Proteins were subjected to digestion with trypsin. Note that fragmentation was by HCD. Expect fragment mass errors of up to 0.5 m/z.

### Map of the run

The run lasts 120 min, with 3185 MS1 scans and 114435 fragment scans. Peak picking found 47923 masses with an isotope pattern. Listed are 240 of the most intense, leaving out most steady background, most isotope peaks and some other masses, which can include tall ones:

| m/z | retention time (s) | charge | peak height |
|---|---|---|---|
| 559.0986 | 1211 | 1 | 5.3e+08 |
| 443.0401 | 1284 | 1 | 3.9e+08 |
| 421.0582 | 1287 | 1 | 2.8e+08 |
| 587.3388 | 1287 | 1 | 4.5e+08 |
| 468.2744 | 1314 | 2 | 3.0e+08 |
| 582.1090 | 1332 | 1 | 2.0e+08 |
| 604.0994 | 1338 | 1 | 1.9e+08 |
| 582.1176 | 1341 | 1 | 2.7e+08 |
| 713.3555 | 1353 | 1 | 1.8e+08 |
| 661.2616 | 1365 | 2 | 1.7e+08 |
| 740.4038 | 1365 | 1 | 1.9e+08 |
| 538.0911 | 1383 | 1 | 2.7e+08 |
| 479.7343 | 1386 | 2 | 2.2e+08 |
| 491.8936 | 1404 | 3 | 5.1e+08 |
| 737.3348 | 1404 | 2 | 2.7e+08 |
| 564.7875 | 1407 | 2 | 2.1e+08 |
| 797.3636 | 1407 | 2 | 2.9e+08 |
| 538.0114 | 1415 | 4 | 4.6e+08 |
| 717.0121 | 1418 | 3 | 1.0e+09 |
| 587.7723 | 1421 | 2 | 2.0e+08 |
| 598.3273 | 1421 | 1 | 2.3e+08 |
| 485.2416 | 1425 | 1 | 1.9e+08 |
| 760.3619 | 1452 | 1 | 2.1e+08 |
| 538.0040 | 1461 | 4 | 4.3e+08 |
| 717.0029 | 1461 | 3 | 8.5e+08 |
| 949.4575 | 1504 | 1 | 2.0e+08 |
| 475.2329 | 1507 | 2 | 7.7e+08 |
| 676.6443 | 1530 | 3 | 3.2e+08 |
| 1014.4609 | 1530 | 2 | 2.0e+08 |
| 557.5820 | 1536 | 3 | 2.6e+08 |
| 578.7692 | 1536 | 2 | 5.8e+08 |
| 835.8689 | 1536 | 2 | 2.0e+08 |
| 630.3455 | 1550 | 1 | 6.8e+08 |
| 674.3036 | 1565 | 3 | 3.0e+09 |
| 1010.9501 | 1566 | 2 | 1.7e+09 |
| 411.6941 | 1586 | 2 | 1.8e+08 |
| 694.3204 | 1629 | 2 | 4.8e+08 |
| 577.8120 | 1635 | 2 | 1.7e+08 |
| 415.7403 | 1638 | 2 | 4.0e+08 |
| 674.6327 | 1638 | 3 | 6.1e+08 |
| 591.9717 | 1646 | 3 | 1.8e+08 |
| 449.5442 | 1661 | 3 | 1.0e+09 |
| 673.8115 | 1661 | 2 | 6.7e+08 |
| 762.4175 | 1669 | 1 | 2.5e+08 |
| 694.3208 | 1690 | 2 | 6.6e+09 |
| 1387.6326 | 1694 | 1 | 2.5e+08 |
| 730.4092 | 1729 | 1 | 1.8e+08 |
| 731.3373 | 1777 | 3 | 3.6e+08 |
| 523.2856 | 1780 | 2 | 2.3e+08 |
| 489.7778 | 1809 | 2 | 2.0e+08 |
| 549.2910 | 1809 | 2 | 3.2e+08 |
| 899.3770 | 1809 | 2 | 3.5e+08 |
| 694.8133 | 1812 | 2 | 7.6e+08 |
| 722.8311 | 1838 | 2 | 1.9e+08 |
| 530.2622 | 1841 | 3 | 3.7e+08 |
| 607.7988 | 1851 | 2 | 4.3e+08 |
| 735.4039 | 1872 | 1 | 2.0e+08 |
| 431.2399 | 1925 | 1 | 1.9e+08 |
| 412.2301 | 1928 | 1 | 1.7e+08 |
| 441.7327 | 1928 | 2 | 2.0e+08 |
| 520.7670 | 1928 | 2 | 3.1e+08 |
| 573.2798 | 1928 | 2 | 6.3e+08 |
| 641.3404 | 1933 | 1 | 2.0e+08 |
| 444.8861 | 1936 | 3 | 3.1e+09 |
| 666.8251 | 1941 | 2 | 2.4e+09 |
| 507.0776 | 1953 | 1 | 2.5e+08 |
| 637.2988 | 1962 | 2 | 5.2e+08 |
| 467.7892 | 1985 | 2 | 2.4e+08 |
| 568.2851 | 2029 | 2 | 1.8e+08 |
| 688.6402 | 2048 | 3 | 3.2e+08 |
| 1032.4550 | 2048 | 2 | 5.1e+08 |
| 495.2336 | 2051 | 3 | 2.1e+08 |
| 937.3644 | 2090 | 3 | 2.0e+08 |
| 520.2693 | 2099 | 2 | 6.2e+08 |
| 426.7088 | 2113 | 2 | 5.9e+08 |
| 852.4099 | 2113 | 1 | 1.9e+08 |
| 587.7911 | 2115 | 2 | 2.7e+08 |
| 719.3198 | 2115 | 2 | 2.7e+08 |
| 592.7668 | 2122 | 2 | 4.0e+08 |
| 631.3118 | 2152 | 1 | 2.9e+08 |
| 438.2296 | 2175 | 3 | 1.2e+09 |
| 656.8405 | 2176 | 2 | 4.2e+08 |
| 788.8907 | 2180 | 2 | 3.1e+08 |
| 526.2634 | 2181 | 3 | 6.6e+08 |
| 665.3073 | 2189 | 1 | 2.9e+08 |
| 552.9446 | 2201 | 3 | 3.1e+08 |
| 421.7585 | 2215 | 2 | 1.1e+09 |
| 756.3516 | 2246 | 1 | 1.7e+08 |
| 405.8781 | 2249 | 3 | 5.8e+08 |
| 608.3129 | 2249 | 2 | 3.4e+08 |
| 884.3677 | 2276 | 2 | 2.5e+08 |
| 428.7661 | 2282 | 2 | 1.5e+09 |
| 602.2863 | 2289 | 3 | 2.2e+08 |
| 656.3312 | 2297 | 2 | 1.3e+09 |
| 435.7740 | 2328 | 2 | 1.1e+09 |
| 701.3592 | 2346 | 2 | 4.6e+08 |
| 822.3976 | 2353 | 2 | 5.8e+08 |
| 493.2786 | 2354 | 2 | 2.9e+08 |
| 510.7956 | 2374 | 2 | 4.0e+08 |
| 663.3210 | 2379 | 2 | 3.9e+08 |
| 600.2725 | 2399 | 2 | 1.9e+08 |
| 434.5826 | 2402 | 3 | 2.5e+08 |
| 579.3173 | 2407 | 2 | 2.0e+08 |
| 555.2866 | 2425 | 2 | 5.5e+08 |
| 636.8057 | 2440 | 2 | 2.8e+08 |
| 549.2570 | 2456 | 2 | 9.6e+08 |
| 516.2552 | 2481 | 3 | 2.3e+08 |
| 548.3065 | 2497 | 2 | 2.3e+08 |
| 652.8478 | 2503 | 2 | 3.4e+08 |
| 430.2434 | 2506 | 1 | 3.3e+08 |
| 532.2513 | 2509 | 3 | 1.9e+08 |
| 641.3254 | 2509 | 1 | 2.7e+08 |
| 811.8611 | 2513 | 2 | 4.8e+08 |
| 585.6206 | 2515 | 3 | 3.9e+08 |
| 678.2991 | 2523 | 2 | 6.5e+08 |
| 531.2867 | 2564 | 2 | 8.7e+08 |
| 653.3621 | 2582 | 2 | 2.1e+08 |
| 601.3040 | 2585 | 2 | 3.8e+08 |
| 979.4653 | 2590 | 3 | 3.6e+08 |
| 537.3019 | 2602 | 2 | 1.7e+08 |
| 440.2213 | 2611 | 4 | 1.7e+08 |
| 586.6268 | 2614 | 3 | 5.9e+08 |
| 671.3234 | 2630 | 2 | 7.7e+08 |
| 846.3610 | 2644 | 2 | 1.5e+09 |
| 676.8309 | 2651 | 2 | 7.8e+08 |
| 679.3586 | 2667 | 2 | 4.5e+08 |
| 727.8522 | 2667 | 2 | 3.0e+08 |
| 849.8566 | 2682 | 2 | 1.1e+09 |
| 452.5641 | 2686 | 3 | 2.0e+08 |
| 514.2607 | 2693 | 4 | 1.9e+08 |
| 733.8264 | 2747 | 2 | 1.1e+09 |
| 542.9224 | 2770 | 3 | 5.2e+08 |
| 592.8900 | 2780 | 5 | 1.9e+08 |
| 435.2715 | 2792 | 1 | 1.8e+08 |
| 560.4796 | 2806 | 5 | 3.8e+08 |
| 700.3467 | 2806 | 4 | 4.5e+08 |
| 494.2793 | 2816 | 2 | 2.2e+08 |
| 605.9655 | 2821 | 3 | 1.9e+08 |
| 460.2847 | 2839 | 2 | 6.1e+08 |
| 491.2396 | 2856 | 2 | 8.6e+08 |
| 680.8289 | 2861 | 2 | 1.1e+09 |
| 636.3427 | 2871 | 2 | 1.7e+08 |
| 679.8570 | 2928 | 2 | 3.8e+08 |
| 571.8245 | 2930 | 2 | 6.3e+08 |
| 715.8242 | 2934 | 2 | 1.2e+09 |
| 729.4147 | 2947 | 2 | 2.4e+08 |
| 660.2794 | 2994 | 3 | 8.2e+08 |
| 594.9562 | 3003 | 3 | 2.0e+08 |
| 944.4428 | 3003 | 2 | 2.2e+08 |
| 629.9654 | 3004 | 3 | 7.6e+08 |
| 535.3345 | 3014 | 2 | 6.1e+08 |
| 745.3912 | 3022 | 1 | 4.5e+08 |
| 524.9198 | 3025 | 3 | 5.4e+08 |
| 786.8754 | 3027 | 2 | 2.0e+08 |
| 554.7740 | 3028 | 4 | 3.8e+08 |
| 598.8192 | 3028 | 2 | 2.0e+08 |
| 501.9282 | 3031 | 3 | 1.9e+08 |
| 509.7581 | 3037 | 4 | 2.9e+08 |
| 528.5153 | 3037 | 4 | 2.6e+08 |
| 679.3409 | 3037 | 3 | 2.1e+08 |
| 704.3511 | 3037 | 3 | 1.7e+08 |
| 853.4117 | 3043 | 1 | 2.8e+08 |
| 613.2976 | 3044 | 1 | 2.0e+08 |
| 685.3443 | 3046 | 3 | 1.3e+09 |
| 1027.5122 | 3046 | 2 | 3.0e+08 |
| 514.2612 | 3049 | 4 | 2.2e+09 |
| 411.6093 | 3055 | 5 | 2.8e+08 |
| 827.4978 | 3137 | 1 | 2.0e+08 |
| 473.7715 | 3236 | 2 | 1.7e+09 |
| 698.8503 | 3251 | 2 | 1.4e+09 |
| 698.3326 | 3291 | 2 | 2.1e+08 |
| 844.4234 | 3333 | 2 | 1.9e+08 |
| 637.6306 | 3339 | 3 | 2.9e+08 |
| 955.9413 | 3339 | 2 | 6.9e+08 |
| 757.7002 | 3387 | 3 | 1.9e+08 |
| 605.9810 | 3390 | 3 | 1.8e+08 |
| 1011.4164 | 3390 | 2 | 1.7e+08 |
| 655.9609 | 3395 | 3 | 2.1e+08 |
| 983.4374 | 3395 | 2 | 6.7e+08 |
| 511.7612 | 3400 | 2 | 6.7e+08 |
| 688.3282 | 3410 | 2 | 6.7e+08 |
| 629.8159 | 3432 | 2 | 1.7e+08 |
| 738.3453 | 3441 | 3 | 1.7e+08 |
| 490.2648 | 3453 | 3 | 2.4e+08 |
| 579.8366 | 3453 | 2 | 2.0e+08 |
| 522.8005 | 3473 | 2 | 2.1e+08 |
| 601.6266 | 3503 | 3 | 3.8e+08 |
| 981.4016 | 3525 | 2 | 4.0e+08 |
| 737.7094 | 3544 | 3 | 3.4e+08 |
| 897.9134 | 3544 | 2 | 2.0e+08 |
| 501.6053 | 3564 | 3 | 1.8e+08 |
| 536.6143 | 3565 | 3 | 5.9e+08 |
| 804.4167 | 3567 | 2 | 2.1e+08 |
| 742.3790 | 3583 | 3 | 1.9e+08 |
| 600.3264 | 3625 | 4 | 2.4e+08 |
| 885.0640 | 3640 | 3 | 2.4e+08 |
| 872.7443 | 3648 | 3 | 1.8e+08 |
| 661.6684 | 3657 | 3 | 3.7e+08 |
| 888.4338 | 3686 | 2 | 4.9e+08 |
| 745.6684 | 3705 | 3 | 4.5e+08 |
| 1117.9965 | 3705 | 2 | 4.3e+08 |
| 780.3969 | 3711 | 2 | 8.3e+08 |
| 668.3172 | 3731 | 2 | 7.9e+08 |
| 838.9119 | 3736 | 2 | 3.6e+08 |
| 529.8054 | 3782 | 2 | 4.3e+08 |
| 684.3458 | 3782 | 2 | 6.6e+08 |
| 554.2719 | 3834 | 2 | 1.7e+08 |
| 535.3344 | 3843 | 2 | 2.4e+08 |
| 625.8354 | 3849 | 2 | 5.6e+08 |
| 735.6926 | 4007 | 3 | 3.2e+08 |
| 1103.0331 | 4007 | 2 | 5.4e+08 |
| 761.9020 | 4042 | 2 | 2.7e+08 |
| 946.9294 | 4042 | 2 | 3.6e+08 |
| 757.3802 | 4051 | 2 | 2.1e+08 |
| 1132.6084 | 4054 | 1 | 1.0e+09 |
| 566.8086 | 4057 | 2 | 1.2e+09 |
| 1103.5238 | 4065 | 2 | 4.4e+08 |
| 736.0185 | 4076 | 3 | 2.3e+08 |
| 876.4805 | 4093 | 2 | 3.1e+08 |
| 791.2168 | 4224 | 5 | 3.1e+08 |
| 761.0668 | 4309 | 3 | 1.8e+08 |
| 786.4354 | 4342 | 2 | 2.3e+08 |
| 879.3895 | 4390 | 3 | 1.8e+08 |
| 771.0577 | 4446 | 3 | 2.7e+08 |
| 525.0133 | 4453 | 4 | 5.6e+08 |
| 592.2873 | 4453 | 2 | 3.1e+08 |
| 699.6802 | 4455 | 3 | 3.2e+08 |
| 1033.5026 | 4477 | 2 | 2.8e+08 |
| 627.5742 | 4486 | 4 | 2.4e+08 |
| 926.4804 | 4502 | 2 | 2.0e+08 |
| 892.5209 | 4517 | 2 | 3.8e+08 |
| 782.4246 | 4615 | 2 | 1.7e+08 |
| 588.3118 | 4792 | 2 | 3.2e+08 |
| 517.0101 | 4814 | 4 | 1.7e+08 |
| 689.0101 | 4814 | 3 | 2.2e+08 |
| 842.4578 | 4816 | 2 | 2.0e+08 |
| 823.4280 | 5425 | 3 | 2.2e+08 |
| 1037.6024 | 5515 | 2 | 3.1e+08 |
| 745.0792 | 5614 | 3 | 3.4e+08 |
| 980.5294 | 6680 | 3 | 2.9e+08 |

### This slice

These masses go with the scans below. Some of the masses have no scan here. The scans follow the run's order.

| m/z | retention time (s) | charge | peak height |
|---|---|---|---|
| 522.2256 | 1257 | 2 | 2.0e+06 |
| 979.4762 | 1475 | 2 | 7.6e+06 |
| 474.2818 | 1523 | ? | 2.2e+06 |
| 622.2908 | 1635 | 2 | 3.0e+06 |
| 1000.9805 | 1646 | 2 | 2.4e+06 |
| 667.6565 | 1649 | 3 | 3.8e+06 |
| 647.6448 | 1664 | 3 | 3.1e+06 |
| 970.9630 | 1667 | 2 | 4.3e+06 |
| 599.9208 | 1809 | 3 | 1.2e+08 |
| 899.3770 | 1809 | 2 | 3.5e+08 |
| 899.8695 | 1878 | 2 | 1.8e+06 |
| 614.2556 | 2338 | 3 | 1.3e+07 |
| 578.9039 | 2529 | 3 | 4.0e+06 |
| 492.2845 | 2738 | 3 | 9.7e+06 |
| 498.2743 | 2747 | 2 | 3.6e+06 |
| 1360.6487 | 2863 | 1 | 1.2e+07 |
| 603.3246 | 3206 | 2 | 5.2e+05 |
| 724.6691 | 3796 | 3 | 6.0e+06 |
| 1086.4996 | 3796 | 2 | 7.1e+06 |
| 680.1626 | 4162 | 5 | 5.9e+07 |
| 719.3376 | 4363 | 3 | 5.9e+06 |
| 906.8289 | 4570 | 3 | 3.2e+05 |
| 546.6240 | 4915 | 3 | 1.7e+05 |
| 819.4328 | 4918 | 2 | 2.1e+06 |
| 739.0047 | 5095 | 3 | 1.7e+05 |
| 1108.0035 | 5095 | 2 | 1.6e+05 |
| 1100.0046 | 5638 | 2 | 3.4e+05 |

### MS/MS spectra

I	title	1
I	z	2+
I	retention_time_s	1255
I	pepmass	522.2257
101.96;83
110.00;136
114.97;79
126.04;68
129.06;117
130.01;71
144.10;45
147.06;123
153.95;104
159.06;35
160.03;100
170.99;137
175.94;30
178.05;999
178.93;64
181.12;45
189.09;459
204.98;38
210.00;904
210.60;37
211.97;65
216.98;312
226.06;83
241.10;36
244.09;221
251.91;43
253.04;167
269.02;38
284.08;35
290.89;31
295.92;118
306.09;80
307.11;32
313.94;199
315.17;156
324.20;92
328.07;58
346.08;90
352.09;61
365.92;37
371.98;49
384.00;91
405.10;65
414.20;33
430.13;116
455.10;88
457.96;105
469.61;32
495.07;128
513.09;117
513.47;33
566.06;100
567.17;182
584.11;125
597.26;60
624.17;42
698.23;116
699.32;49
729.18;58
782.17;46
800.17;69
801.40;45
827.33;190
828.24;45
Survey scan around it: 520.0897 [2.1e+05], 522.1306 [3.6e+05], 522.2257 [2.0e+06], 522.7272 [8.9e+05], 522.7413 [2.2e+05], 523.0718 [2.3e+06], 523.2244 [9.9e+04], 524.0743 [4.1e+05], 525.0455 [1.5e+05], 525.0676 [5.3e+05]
Peptide matches:
1. SEEMHDAPK	99%
Fragment ions:
147.06 y(1) +K
244.09 y(2) +P
315.17 y(3) +A
430.13 y(4) +D
567.17 y(5) +H
284.08 y(5)(2+)
698.23 y(6) +M
827.33 y(7) +E
414.20 y(7)(2+)
216.98 b(2) +SE
346.08 b(3) +E
729.18 b(6) +MHD
800.17 b(7) +A
129.06 y(1)-H2O
226.06 y(2)-H2O
328.07 b(3)-H2O
782.17 b(7)-H2O
189.09 a(2)
513.09 precursor-H2O(2+)
110.00 Imm-H
699.32 y(6) isotope
828.24 y(7) isotope

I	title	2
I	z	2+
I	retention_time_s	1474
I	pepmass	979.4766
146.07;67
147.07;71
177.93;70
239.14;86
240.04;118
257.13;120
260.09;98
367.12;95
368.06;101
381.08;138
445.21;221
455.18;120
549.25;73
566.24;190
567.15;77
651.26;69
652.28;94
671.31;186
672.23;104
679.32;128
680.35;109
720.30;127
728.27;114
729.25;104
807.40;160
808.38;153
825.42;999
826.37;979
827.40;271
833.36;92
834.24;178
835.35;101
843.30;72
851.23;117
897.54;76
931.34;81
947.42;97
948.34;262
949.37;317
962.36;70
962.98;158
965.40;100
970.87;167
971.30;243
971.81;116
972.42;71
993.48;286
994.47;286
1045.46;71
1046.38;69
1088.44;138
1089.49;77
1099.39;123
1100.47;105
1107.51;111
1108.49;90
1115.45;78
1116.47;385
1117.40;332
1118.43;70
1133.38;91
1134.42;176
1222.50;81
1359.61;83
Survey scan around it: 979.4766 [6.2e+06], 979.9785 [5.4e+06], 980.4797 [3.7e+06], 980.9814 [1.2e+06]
Peptide matches:
1. QQQQSHNNPAPGPEGQLK	99%
Fragment ions:
147.07 y(1) +K
260.09 y(2) +L
445.21 y(4) +GQ
671.31 y(6) +PE
728.27 y(7) +G
825.42 y(8) +P
993.48 y(10) +PA
1107.51 y(11) +N
257.13 b(2) +QQ
851.23 b(7)
965.40 b(8) +N
1133.38 b(10) +PA
807.40 y(8)-H2O
239.14 b(2)-H2O
240.04 b(2)-NH3
367.12 b(3)-H2O
368.06 b(3)-NH3
720.30 b(6)-NH3
833.36 b(7)-H2O
834.24 b(7)-NH3
947.42 b(8)-H2O
948.34 b(8)-NH3
1045.46 b(9)-NH3
1115.45 b(10)-H2O
1116.47 b(10)-NH3
672.23 y(6) isotope
835.35 b(7)-NH3 isotope
1108.49 y(11) isotope
1117.40 b(10)-NH3 isotope

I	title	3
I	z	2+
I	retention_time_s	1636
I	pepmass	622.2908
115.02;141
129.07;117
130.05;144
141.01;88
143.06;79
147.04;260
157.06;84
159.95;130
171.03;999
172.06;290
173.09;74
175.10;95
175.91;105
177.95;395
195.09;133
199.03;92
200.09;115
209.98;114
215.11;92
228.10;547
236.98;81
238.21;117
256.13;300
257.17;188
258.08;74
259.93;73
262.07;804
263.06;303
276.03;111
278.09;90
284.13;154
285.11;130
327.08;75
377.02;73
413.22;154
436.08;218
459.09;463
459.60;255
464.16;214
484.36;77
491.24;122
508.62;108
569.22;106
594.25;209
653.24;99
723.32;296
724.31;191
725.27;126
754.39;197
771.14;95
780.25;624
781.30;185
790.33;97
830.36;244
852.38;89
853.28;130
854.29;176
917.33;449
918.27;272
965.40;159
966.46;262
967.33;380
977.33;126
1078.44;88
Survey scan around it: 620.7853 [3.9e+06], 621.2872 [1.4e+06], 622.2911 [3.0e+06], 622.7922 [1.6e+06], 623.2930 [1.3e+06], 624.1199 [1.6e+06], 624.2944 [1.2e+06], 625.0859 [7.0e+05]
Peptide matches:
1. [Carbamyl]-ALVHGEGTC[Carbamidomethyl]EK	85%
Fragment ions:
147.04 y(1) +K
276.03 y(2) +E
436.08 y(3) +C[Carbamidomethyl]
594.25 y(5) +GT
723.32 y(6) +E
780.25 y(7) +G
917.33 y(8) +H
459.09 y(8)(2+)
115.02 b(1) +[Carbamyl]-A
228.10 b(2) +L
327.08 b(3) +V
464.16 b(4) +H
129.07 y(1)-H2O
130.05 y(1)-NH3
209.98 b(2)-H2O
790.33 b(8)-H2O
200.09 a(2)
781.30 y(7) isotope
918.27 y(8) isotope

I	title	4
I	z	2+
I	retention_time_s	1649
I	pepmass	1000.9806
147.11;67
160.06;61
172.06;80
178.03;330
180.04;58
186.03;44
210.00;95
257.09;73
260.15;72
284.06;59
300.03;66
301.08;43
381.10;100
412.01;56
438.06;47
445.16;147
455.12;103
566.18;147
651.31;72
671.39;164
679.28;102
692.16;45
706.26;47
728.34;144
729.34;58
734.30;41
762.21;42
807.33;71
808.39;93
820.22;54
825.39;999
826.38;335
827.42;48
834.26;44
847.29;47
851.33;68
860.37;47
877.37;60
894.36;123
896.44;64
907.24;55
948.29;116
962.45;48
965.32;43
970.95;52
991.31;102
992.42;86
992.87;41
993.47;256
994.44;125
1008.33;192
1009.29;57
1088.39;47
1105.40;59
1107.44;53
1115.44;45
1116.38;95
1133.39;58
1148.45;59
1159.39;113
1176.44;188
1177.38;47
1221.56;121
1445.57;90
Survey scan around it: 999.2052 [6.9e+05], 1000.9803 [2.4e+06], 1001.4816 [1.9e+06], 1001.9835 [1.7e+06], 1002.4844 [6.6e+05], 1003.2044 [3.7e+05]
Against scan 2, this peptide measures about 43.01 Da heavier. Shared peaks include scan 2's y(1), y(2), y(4), y(6), y(7), y(8), y(10) and y(11). Shifted by that mass: scan 2's b(2) to 300.03, b(7) to 894.36, b(8) to 1008.33, b(10) to 1176.44.
Peptide matches:
1. [Carbamyl]-QQQQSHNNPAPGPEGQLK	90%
Fragment ions:
147.11 y(1) +K
260.15 y(2) +L
445.16 y(4) +GQ
671.39 y(6) +PE
728.34 y(7) +G
825.39 y(8) +P
896.44 y(9) +A
993.47 y(10) +P
1107.44 y(11) +N
1221.56 y(12) +N
1445.57 y(14) +SH
851.33 y(16)(2+) +QQ
172.06 b(1) +[Carbamyl]-Q
300.03 b(2) +Q
894.36 b(7)
1008.33 b(8) +N
1105.40 b(9) +P
1176.44 b(10) +A
808.39 y(8)-NH3
762.21 b(6)-H2O
877.37 b(7)-NH3
991.31 b(8)-NH3
1088.39 b(9)-NH3
1159.39 b(10)-NH3
1148.45 a(10)
729.34 y(7) isotope
826.38 y(8) isotope
994.44 y(10) isotope
1009.29 b(8) isotope
1177.38 b(10) isotope

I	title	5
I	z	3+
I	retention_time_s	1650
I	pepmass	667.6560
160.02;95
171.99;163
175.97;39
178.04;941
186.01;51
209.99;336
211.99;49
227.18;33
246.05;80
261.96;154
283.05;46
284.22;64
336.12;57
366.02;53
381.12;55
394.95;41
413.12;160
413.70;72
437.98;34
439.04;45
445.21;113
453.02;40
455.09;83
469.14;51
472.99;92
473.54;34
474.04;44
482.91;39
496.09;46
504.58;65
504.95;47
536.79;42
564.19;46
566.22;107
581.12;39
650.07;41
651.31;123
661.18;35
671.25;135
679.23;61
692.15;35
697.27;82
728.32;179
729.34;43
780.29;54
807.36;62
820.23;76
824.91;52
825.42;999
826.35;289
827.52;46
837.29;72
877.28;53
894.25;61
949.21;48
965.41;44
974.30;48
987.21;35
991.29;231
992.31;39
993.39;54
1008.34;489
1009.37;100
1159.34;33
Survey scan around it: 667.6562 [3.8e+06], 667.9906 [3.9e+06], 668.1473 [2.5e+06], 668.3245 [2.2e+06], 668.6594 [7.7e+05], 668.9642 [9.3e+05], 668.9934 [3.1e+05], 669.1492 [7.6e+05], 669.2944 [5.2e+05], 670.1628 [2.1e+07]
Same neutral mass as scan 4, in a different charge state and at about the same time. The peaks in common include that scan's b(1), b(7), b(8), y(4), y(6), y(7), y(8) and y(10).
Peptide matches:
1. [Carbamyl]-QQQQSHNNPAPGPEGQLK	90%
Fragment ions:
445.21 y(4)
671.25 y(6) +PE
336.12 y(6)(2+)
728.32 y(7) +G
825.42 y(8) +P
413.12 y(8)(2+)
993.39 y(10) +PA
171.99 b(1) +[Carbamyl]-Q
780.29 b(6)
894.25 b(7) +N
1008.34 b(8) +N
283.05 b(2)-NH3
877.28 b(7)-NH3
991.29 b(8)-NH3
729.34 y(7) isotope
826.35 y(8) isotope
992.31 b(8)-NH3 isotope
1009.37 b(8) isotope

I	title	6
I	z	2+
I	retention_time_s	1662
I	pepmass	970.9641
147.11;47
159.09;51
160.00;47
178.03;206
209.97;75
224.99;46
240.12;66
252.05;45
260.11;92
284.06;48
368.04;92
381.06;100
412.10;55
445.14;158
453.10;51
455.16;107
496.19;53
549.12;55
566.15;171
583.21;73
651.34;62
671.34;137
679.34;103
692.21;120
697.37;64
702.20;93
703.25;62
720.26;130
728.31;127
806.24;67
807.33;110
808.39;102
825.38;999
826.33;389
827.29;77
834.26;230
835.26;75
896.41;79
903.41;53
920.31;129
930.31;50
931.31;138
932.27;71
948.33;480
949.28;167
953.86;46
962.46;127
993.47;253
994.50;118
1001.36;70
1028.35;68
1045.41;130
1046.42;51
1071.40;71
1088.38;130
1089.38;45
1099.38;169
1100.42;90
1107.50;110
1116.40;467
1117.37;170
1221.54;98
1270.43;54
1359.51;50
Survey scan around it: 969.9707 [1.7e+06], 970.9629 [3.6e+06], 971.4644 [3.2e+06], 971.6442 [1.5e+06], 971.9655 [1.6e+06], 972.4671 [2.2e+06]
Compared with scan 2, the neutral mass is about 17.02 Da lighter. Shared peaks include scan 2's y(1), y(2), y(4), y(6), y(7), y(8), y(10) and y(11). Moved by the same mass: scan 2's b(2) to 240.12, b(7) to 834.26, b(8) to 948.33, b(10) to 1116.40.
Peptide matches:
1. [Gln->pyro-Glu]-QQQQSHNNPAPGPEGQLK	99%
Fragment ions:
147.11 y(1) +K
260.11 y(2) +L
445.14 y(4) +GQ
671.34 y(6) +PE
728.31 y(7) +G
825.38 y(8) +P
896.41 y(9) +A
993.47 y(10) +P
1107.50 y(11) +N
1221.54 y(12) +N
240.12 b(2) +[Gln->pyro-Glu]-QQ
368.04 b(3) +Q
496.19 b(4) +Q
583.21 b(5) +S
720.26 b(6) +H
834.26 b(7) +N
948.33 b(8) +N
1045.41 b(9) +P
1116.40 b(10) +A
1270.43 b(12) +PG
807.33 y(8)-H2O
566.15 b(5)-NH3
702.20 b(6)-H2O
930.31 b(8)-H2O
931.31 b(8)-NH3
1028.35 b(9)-NH3
1099.38 b(10)-NH3
692.21 a(6)
806.24 a(7)
920.31 a(8)
1088.38 a(10)
826.33 y(8) isotope
835.26 b(7) isotope
932.27 b(8)-NH3 isotope
949.28 b(8) isotope
994.50 y(10) isotope
1046.42 b(9) isotope
1100.42 b(10)-NH3 isotope
1117.37 b(10) isotope

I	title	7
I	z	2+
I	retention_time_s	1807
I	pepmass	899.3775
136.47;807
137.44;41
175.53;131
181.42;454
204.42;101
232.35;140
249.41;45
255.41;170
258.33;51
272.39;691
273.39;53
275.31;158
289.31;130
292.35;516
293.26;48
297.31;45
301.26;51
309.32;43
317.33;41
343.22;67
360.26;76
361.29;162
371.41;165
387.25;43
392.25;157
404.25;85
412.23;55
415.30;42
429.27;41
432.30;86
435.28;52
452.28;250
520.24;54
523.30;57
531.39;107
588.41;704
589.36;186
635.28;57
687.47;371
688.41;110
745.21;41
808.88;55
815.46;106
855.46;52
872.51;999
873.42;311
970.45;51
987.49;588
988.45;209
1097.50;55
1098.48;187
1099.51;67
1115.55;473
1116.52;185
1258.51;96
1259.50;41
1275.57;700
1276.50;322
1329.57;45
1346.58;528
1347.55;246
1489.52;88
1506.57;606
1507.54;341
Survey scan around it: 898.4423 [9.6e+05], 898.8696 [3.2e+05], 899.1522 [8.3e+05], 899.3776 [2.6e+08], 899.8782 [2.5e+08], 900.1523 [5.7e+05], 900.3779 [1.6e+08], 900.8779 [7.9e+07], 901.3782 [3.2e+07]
Peptide matches:
1. YQC[Carbamidomethyl]AC[Carbamidomethyl]QDGQVGC[Carbamidomethyl]VPR	99%
Fragment ions:
272.39 y(2) +PR
371.41 y(3) +V
531.39 y(4) +C[Carbamidomethyl]
588.41 y(5) +G
687.47 y(6) +V
815.46 y(7) +Q
872.51 y(8) +G
987.49 y(9) +D
1115.55 y(10) +Q
1275.57 y(11) +C[Carbamidomethyl]
1346.58 y(12) +A
1506.57 y(13) +C[Carbamidomethyl]
292.35 b(2) +YQ
452.28 b(3) +C[Carbamidomethyl]
523.30 b(4) +A
855.46 y(8)-NH3
970.45 y(9)-NH3
1097.50 y(10)-H2O
1098.48 y(10)-NH3
1258.51 y(11)-NH3
1329.57 y(12)-NH3
808.88 y(14)-H2O(2+)
275.31 b(2)-NH3
435.28 b(3)-NH3
589.36 y(5) isotope
688.41 y(6) isotope
873.42 y(8) isotope
988.45 y(9) isotope
1099.51 y(10)-NH3 isotope
1116.52 y(10) isotope
1259.50 y(11)-NH3 isotope
1276.50 y(11) isotope
1347.55 y(12) isotope
1507.54 y(13) isotope

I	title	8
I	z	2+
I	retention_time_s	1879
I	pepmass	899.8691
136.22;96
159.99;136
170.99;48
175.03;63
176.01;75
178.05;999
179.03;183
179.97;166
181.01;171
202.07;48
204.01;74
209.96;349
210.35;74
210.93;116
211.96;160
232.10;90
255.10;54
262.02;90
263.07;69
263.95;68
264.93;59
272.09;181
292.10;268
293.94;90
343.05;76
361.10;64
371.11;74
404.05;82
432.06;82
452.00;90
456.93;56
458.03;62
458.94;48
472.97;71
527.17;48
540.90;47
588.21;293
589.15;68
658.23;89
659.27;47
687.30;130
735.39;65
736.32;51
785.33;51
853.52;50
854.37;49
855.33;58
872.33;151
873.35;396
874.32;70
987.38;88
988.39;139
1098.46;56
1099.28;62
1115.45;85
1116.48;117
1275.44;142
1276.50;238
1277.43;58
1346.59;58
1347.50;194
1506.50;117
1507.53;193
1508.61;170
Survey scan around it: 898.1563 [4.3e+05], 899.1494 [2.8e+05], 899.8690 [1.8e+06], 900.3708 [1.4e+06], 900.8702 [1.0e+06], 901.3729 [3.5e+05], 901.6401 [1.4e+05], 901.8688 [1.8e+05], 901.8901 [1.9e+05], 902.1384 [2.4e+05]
Compared with scan 7, the neutral mass is about 0.98 Da heavier. Shared peaks include that scan's b(2), b(3), y(2), y(3), y(5) and y(6).
Peptide matches:
1. YQC[Carbamidomethyl]AC[Carbamidomethyl]QDGQ[Deamidated]VGC[Carbamidomethyl]VPR	75%
2. YQC[Carbamidomethyl]AC[Carbamidomethyl]Q[Deamidated]DGQVGC[Carbamidomethyl]VPR	20%
Fragment ions under the best match:
175.03 y(1) +R
272.09 y(2) +P
371.11 y(3) +V
588.21 y(5) +GC[Carbamidomethyl]
687.30 y(6) +V
873.35 y(8) +GQ[Deamidated]
988.39 y(9) +D
1116.48 y(10) +Q
1276.50 y(11) +C[Carbamidomethyl]
1347.50 y(12) +A
1507.53 y(13) +C[Carbamidomethyl]
292.10 b(2) +YQ
452.00 b(3) +C[Carbamidomethyl]
255.10 y(2)-NH3
855.33 y(8)-H2O
1098.46 y(10)-H2O
589.15 y(5) isotope
874.32 y(8) isotope
1277.43 y(11) isotope
1508.61 y(13) isotope

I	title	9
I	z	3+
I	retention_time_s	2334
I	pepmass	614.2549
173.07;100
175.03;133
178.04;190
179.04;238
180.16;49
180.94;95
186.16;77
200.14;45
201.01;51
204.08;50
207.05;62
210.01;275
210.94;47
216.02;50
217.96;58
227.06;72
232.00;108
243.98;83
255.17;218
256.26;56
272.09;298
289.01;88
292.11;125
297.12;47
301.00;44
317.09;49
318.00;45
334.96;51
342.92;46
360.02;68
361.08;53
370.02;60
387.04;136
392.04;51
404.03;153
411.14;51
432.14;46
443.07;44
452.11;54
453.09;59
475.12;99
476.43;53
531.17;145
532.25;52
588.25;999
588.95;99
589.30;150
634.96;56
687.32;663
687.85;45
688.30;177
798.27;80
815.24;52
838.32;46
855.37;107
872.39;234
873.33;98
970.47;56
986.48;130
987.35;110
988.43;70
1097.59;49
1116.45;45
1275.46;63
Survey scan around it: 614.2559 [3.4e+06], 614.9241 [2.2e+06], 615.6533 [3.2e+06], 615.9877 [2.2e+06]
Compared with scan 7, this peptide measures about 43.00 Da heavier. The peaks in common include scan 7's y(2), y(4), y(5), y(6), y(7), y(8) and y(11).
Peptide matches:
1. [Carbamyl]-YQC[Carbamidomethyl]AC[Carbamidomethyl]QDGQVGC[Carbamidomethyl]VPR	75%
Fragment ions:
175.03 y(1) +R
272.09 y(2) +P
186.16 y(3)(2+) +V
531.17 y(4) +C[Carbamidomethyl]
588.25 y(5) +G
687.32 y(6) +V
815.24 y(7) +Q
872.39 y(8) +G
1275.46 y(11) +C[Carbamidomethyl]QD
207.05 b(1) +[Carbamyl]-Y
255.17 y(2)-NH3
798.27 y(7)-NH3
855.37 y(8)-NH3
317.09 b(2)-H2O
179.04 a(1)
532.25 y(4) isotope
873.33 y(8) isotope

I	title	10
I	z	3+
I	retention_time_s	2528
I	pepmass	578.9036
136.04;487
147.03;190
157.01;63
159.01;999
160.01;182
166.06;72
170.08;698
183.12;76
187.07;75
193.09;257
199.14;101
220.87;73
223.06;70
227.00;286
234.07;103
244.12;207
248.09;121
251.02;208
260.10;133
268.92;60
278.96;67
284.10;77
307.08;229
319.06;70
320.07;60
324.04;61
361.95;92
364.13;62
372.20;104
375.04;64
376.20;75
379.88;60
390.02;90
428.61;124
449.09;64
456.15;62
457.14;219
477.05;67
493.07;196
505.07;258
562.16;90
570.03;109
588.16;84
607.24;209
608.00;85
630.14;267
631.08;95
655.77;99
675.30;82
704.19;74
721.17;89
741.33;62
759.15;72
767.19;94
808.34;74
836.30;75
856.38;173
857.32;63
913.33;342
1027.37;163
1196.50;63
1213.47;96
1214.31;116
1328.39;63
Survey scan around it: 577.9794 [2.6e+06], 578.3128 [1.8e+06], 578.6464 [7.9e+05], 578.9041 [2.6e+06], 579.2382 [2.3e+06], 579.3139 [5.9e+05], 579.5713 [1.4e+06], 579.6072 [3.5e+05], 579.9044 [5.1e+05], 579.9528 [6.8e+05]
Peptide matches:
1. WGYDGENGPEHWC[Carbamidomethyl]K	99%
Fragment ions:
147.03 y(1) +K
307.08 y(2) +C[Carbamidomethyl]
493.07 y(3) +W
630.14 y(4) +H
759.15 y(5) +E
856.38 y(6) +P
428.61 y(6)(2+)
913.33 y(7) +G
457.14 y(7)(2+)
1027.37 y(8) +N
1213.47 y(10) +GE
607.24 y(10)(2+)
1328.39 y(11) +D
244.12 b(2) +WG
741.33 y(5)-H2O
1196.50 y(10)-NH3
655.77 y(11)-H2O(2+)
562.16 b(5)-NH3
505.07 b(4)-NH3 or y(8)-H2O(2+)
136.04 Imm-Y
159.01 Imm-W
631.08 y(4) isotope
857.32 y(6) isotope

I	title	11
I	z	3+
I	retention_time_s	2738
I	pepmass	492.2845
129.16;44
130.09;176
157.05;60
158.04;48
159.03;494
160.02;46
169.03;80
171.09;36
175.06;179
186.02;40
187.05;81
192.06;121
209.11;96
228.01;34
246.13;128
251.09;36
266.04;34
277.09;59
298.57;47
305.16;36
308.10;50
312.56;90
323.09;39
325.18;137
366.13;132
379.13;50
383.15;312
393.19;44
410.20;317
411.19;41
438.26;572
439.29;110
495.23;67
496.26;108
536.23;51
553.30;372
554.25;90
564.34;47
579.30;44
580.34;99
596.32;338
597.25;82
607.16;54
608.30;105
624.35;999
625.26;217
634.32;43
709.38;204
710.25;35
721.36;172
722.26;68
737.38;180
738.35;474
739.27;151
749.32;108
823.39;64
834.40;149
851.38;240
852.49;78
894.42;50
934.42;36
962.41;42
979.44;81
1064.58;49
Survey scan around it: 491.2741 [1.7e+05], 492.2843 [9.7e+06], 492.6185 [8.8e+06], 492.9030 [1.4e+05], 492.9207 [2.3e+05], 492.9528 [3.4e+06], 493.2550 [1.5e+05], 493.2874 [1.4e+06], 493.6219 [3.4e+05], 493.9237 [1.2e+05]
Peptide matches:
1. RPAIWLNAGLHAR	65%
2. RPAIWLNAGIHAR	30%
Fragment ions under the best match:
175.06 y(1) +R
246.13 y(2) +A
383.15 y(3) +H
192.06 y(3)(2+)
496.26 y(4) +L
553.30 y(5) +G
277.09 y(5)(2+)
209.11 y(6)(3+) +A
738.35 y(7) +N
325.18 b(3) +RPA
438.26 b(4) +I
737.38 b(6) +WL
979.44 b(9) +NAG
157.05 y(1)-H2O
366.13 y(3)-NH3
536.23 y(5)-NH3
721.36 y(7)-NH3
308.10 b(3)-NH3
129.16 a(1)
596.32 a(5)
312.56 y(6)(2+) or b(5)(2+)
624.35 y(6) or b(5)
834.40 y(8)-NH3 or b(7)-NH3
851.38 y(8) or b(7)
159.03 Imm-W
439.29 b(4) isotope
554.25 y(5) isotope
722.26 y(7)-NH3 isotope
739.27 y(7) isotope

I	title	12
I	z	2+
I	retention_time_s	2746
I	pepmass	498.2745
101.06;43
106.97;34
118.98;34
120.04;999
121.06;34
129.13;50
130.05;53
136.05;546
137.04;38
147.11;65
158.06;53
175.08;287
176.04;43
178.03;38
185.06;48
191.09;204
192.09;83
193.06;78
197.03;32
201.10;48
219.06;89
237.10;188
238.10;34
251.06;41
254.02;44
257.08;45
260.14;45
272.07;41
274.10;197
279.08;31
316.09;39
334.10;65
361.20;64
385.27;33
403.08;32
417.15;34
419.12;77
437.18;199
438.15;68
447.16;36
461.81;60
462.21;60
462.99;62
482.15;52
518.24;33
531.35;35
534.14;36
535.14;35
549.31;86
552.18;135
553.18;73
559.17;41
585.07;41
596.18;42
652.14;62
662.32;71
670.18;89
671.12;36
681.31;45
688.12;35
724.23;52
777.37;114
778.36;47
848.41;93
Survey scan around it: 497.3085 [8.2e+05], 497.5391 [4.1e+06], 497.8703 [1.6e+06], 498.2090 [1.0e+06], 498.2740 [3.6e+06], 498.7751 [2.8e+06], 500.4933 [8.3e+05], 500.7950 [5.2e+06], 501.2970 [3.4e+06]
Peptide matches:
1. FADLSTTLK	99%
Fragment ions:
147.11 y(1) +K
260.14 y(2) +L
361.20 y(3) +T
462.21 y(4) +T
549.31 y(5) +S
662.32 y(6) +L
777.37 y(7) +D
848.41 y(8) +A
219.06 b(2) +FA
334.10 b(3) +D
447.16 b(4) +L
534.14 b(5) +S
129.13 y(1)-H2O
130.05 y(1)-NH3
531.35 y(5)-H2O
201.10 b(2)-H2O
316.09 b(3)-H2O
191.09 a(2)
778.36 y(7) isotope

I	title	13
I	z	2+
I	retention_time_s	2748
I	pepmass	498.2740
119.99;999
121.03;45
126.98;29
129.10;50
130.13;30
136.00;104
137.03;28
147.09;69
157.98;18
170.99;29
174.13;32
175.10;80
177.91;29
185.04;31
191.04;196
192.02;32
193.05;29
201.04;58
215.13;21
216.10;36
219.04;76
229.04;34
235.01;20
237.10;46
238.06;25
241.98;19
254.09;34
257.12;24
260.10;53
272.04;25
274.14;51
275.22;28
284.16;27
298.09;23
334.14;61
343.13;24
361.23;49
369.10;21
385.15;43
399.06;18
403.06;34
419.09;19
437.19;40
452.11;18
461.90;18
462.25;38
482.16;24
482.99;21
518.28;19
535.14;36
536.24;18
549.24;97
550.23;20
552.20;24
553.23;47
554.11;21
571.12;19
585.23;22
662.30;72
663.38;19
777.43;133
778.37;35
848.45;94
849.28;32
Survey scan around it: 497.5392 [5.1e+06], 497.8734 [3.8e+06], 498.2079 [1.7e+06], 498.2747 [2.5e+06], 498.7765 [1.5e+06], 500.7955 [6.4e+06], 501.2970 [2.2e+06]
The same precursor as scan 12 and at about the same time. Shared peaks include scan 12's y(1), y(2), y(3), y(4), y(5), y(6), y(7) and y(8).
Peptide matches:
1. FADLSTTLK	99%
Fragment ions:
147.09 y(1) +K
260.10 y(2) +L
361.23 y(3) +T
462.25 y(4) +T
549.24 y(5) +S
662.30 y(6) +L
777.43 y(7) +D
848.45 y(8) +A
219.04 b(2) +FA
334.14 b(3) +D
129.10 y(1)-H2O
201.04 b(2)-H2O
191.04 a(2)
550.23 y(5) isotope
663.38 y(6) isotope
778.37 y(7) isotope

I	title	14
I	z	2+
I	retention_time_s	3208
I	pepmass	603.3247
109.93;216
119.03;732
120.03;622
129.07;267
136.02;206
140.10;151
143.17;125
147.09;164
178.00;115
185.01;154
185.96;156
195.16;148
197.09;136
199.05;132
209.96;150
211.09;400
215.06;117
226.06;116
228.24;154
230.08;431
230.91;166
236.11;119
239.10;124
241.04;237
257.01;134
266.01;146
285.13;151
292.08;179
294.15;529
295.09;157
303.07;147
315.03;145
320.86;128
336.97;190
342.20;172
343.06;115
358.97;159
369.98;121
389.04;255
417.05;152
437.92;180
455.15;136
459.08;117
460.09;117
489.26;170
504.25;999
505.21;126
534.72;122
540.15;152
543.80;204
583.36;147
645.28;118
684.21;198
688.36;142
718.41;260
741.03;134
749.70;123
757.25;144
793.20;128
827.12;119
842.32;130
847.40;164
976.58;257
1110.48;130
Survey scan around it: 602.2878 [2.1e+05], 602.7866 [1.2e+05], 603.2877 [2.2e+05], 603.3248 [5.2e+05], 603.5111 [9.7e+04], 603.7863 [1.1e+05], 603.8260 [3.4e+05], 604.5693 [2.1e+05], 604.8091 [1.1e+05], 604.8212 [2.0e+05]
Peptide matches:
1. TQEELTPLFK	99%
Fragment ions:
147.09 y(1) +K
294.15 y(2) +F
504.25 y(4) +PL
718.41 y(6) +LT
847.40 y(7) +E
976.58 y(8) +E
230.08 b(2) +TQ
129.07 y(1)-H2O
342.20 b(3)-NH3
684.21 b(6)-H2O
460.09 a(4)
120.03 Imm-F
505.21 y(4) isotope

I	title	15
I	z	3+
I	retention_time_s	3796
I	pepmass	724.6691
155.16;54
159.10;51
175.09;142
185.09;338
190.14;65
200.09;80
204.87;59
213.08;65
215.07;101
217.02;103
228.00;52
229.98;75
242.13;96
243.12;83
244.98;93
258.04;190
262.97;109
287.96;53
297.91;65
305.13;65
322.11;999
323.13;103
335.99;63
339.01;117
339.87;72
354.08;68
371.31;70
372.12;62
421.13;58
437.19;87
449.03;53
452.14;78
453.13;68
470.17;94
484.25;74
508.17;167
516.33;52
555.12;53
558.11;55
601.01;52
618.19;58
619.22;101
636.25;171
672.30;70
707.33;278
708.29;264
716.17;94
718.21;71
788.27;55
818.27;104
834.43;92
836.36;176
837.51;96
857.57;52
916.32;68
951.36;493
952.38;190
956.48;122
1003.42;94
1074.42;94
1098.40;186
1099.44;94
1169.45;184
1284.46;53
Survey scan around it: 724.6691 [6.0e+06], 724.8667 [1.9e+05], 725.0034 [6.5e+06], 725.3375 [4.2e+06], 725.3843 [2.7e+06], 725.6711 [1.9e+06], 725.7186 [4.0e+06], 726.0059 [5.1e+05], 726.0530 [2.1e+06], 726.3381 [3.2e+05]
Peptide matches:
1. VLQELGM[Oxidation]TDAFDEAQADFR	99%
Fragment ions:
175.09 y(1) +R
322.11 y(2) +F
437.19 y(3) +D
508.17 y(4) +A
636.25 y(5) +Q
707.33 y(6) +A
354.08 y(6)(2+)
836.36 y(7) +E
951.36 y(8) +D
1098.40 y(9) +F
1169.45 y(10) +A
1284.46 y(11) +D
916.32 y(16)(2+)
213.08 b(2) +VL
470.17 b(4) +QE
1003.42 b(9)
1074.42 b(10) +A
305.13 y(2)-NH3
618.19 y(5)-H2O
619.22 y(5)-NH3
818.27 y(7)-H2O
452.14 b(4)-H2O
185.09 a(2)
837.51 y(7) isotope
952.38 y(8) isotope
1099.44 y(9) isotope

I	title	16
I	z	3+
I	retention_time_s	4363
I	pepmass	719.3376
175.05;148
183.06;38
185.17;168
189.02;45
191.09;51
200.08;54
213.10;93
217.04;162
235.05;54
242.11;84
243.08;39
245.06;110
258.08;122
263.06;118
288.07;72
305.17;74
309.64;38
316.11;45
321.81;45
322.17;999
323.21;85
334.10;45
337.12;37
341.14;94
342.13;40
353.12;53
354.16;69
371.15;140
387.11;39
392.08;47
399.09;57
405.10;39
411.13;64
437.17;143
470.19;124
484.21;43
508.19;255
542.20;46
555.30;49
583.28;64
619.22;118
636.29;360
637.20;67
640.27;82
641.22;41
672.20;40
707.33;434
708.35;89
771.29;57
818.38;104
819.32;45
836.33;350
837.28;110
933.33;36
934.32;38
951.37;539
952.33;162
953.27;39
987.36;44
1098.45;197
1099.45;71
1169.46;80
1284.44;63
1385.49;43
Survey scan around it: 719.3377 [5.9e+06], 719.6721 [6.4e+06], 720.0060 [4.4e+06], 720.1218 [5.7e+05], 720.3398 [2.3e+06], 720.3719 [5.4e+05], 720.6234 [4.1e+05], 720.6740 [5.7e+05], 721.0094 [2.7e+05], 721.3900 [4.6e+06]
Compared with scan 15, the neutral mass is about 15.99 Da lighter. The peaks in common include that scan's y(5), y(6), y(6)(2+), y(7), y(8), y(9), y(10) and y(11). Shifted by that mass: that scan's b(9) to 987.36.
Peptide matches:
1. VLQELGMTDAFDEAQADFR	99%
Fragment ions:
175.05 y(1) +R
322.17 y(2) +F
437.17 y(3) +D
508.19 y(4) +A
636.29 y(5) +Q
707.33 y(6) +A
354.16 y(6)(2+)
836.33 y(7) +E
951.37 y(8) +D
1098.45 y(9) +F
1169.46 y(10) +A
1284.44 y(11) +D
1385.49 y(12) +T
213.10 b(2) +VL
341.14 b(3) +Q
470.19 b(4) +E
583.28 b(5) +L
640.27 b(6) +G
771.29 b(7) +M
987.36 b(9) +TD
305.17 y(2)-NH3
619.22 y(5)-NH3
818.38 y(7)-H2O
933.33 y(8)-H2O
934.32 y(8)-NH3
185.17 a(2)
555.30 a(5)
637.20 y(5) isotope
641.22 b(6) isotope
708.35 y(6) isotope
837.28 y(7) isotope
952.33 y(8) isotope
1099.45 y(9) isotope

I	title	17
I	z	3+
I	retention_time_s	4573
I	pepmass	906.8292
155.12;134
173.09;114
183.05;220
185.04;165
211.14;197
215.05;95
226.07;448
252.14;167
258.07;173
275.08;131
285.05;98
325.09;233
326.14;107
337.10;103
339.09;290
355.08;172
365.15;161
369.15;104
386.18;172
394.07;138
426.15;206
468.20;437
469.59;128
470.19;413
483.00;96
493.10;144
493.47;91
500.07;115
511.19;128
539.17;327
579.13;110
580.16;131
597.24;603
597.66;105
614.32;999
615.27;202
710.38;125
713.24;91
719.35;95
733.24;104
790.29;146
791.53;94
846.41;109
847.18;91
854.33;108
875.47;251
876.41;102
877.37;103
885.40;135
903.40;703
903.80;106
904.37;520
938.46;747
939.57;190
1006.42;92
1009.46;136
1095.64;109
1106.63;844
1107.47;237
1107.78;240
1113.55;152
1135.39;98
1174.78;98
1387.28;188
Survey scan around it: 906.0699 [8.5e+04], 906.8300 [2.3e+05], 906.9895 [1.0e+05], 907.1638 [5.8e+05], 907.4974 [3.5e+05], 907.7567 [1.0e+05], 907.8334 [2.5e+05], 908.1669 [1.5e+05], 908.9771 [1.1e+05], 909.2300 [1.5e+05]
Peptide matches:
1. GPPLPQEAIPLQEELPAPQVPIEQK	99%
Fragment ions:
275.08 y(2) +QK
614.32 y(5) +PIE
938.46 y(8) +PQV
470.19 y(8)(2+)
1009.46 y(9) +A
1106.63 y(10) +P
155.12 b(2) +GP
252.14 b(3) +P
365.15 b(4) +L
719.35 b(7) +PQE
790.29 b(8) +A
903.40 b(9) +I
1113.55 b(11) +PL
386.18 y(3)-H2O
885.40 b(9)-H2O
1095.64 b(11)-H2O
846.41 b(16)-H2O(2+)
875.47 a(9)
615.27 y(5) isotope
1107.47 y(10) isotope

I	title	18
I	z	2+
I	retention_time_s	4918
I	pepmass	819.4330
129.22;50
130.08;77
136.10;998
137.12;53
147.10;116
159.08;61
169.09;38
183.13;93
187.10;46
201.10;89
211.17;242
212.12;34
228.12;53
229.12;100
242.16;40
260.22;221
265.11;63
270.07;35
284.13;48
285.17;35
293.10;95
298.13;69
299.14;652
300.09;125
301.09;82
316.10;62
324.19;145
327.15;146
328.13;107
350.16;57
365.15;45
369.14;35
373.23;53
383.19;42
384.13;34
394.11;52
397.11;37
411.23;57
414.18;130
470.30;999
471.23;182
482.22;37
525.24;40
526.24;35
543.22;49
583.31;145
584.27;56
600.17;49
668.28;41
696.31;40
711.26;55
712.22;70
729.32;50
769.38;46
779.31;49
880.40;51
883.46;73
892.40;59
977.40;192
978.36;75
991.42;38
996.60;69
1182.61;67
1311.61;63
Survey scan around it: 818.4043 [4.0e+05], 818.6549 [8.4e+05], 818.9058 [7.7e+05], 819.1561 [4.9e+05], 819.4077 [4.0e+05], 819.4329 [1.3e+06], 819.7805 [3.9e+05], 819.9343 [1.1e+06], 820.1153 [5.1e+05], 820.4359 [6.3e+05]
Peptide matches:
1. YYEGELNWIPLIK	99%
Fragment ions:
147.10 y(1) +K
260.22 y(2) +I
373.23 y(3) +L
470.30 y(4) +P
583.31 y(5) +I
769.38 y(6) +W
883.46 y(7) +N
996.60 y(8) +L
1182.61 y(10) +GE
327.15 b(2) +YY
130.08 y(1)-NH3
242.16 y(2)-H2O
299.14 a(2)
159.08 Imm-W
471.23 y(4) isotope
584.27 y(5) isotope

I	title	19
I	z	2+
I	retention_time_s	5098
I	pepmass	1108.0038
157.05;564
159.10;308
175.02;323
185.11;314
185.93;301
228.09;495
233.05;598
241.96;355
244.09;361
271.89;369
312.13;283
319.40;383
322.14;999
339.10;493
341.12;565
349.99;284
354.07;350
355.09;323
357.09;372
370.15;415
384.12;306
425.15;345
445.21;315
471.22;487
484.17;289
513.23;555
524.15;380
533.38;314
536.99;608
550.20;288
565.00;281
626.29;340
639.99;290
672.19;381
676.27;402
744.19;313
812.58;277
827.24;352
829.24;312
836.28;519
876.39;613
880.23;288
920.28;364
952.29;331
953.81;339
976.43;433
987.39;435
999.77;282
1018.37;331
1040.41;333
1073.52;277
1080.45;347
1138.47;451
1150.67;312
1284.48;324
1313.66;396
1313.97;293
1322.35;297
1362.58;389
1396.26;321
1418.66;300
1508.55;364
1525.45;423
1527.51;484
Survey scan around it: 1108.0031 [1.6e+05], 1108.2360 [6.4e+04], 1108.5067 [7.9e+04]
Compared with scan 15, this peptide measures about 43.01 Da heavier. The peaks in common include scan 15's y(1), y(2), y(7) and y(11). Shifted by that mass: scan 15's b(4) to 513.23.
Peptide matches:
1. [Carbamyl]-VLQELGM[Oxidation]TDAFDEAQADFR	85%
Fragment ions:
175.02 y(1) +R
322.14 y(2) +F
836.28 y(7)
550.20 y(9)(2+) +FD
1284.48 y(11) +DA
384.12 b(3) +[Carbamyl]-VLQ
513.23 b(4) +E
626.29 b(5) +L
1508.55 b(13)
157.05 y(1)-H2O
812.58 b(7)-H2O
228.09 a(2)

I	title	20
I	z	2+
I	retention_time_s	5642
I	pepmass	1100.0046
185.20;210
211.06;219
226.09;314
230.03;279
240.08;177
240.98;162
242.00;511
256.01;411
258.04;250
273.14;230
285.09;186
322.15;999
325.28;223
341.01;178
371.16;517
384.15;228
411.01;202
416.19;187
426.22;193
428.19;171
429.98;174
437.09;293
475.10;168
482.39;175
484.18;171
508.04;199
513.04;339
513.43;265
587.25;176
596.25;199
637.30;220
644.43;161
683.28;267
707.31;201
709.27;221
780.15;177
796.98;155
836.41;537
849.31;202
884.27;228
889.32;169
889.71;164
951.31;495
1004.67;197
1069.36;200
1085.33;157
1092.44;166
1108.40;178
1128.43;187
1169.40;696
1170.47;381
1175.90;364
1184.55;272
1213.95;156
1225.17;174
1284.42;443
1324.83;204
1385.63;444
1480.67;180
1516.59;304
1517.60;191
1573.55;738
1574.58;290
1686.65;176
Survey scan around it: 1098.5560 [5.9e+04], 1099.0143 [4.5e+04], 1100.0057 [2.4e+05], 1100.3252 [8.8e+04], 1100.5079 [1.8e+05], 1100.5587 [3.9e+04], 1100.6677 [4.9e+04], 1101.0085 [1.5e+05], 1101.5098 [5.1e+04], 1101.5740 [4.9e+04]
Against scan 19, this peptide measures about 16.00 Da lighter. Shared peaks include that scan's b(3), b(4), y(2), y(7) and y(11).
Peptide matches:
1. [Carbamyl]-VLQELGMTDAFDEAQADFR	75%
Fragment ions:
322.15 y(2) +FR
437.09 y(3) +D
508.04 y(4) +A
707.31 y(6) +AQ
836.41 y(7) +E
951.31 y(8) +D
1169.40 y(10) +AF
1284.42 y(11) +D
1385.63 y(12) +T
1516.59 y(13) +M
1573.55 y(14) +G
1686.65 y(15) +L
256.01 b(2) +[Carbamyl]-VL
384.15 b(3) +Q
513.04 b(4) +E
683.28 b(6) +LG
1170.47 y(10) isotope
1517.60 y(13) isotope
1574.58 y(14) isotope

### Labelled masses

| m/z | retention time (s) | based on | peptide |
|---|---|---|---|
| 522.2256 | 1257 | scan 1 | SEEMHDAPK |
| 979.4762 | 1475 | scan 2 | QQQQSHNNPAPGPEGQLK |
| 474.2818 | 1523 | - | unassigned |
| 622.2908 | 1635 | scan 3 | [Carbamyl]-ALVHGEGTC[Carbamidomethyl]EK |
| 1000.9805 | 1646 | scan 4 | [Carbamyl]-QQQQSHNNPAPGPEGQLK |
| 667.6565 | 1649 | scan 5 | [Carbamyl]-QQQQSHNNPAPGPEGQLK |
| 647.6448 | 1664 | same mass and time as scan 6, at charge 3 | [Gln->pyro-Glu]-QQQQSHNNPAPGPEGQLK |
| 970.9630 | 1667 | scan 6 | [Gln->pyro-Glu]-QQQQSHNNPAPGPEGQLK |
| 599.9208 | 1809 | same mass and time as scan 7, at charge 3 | YQC[Carbamidomethyl]AC[Carbamidomethyl]QDGQVGC[Carbamidomethyl]VPR |
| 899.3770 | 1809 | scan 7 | YQC[Carbamidomethyl]AC[Carbamidomethyl]QDGQVGC[Carbamidomethyl]VPR |
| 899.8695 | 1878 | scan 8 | YQC[Carbamidomethyl]AC[Carbamidomethyl]QDGQ[Deamidated]VGC[Carbamidomethyl]VPR (site uncertain) |
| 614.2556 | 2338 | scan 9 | [Carbamyl]-YQC[Carbamidomethyl]AC[Carbamidomethyl]QDGQVGC[Carbamidomethyl]VPR (uncertain) |
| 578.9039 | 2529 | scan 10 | WGYDGENGPEHWC[Carbamidomethyl]K |
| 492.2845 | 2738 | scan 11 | RPAIWLNAGLHAR (I or L uncertain) |
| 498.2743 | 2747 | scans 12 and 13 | FADLSTTLK |
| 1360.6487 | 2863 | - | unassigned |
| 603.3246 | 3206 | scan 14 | TQEELTPLFK |
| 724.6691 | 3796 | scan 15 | VLQELGM[Oxidation]TDAFDEAQADFR |
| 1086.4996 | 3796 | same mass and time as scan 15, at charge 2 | VLQELGM[Oxidation]TDAFDEAQADFR |
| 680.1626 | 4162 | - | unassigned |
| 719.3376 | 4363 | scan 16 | VLQELGMTDAFDEAQADFR |
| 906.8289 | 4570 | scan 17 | GPPLPQEAIPLQEELPAPQVPIEQK |
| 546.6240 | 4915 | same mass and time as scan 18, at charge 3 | YYEGELNWIPLIK |
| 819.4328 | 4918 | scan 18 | YYEGELNWIPLIK |
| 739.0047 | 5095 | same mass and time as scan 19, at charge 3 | [Carbamyl]-VLQELGM[Oxidation]TDAFDEAQADFR |
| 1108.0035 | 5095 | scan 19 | [Carbamyl]-VLQELGM[Oxidation]TDAFDEAQADFR |
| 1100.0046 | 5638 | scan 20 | [Carbamyl]-VLQELGMTDAFDEAQADFR (uncertain) |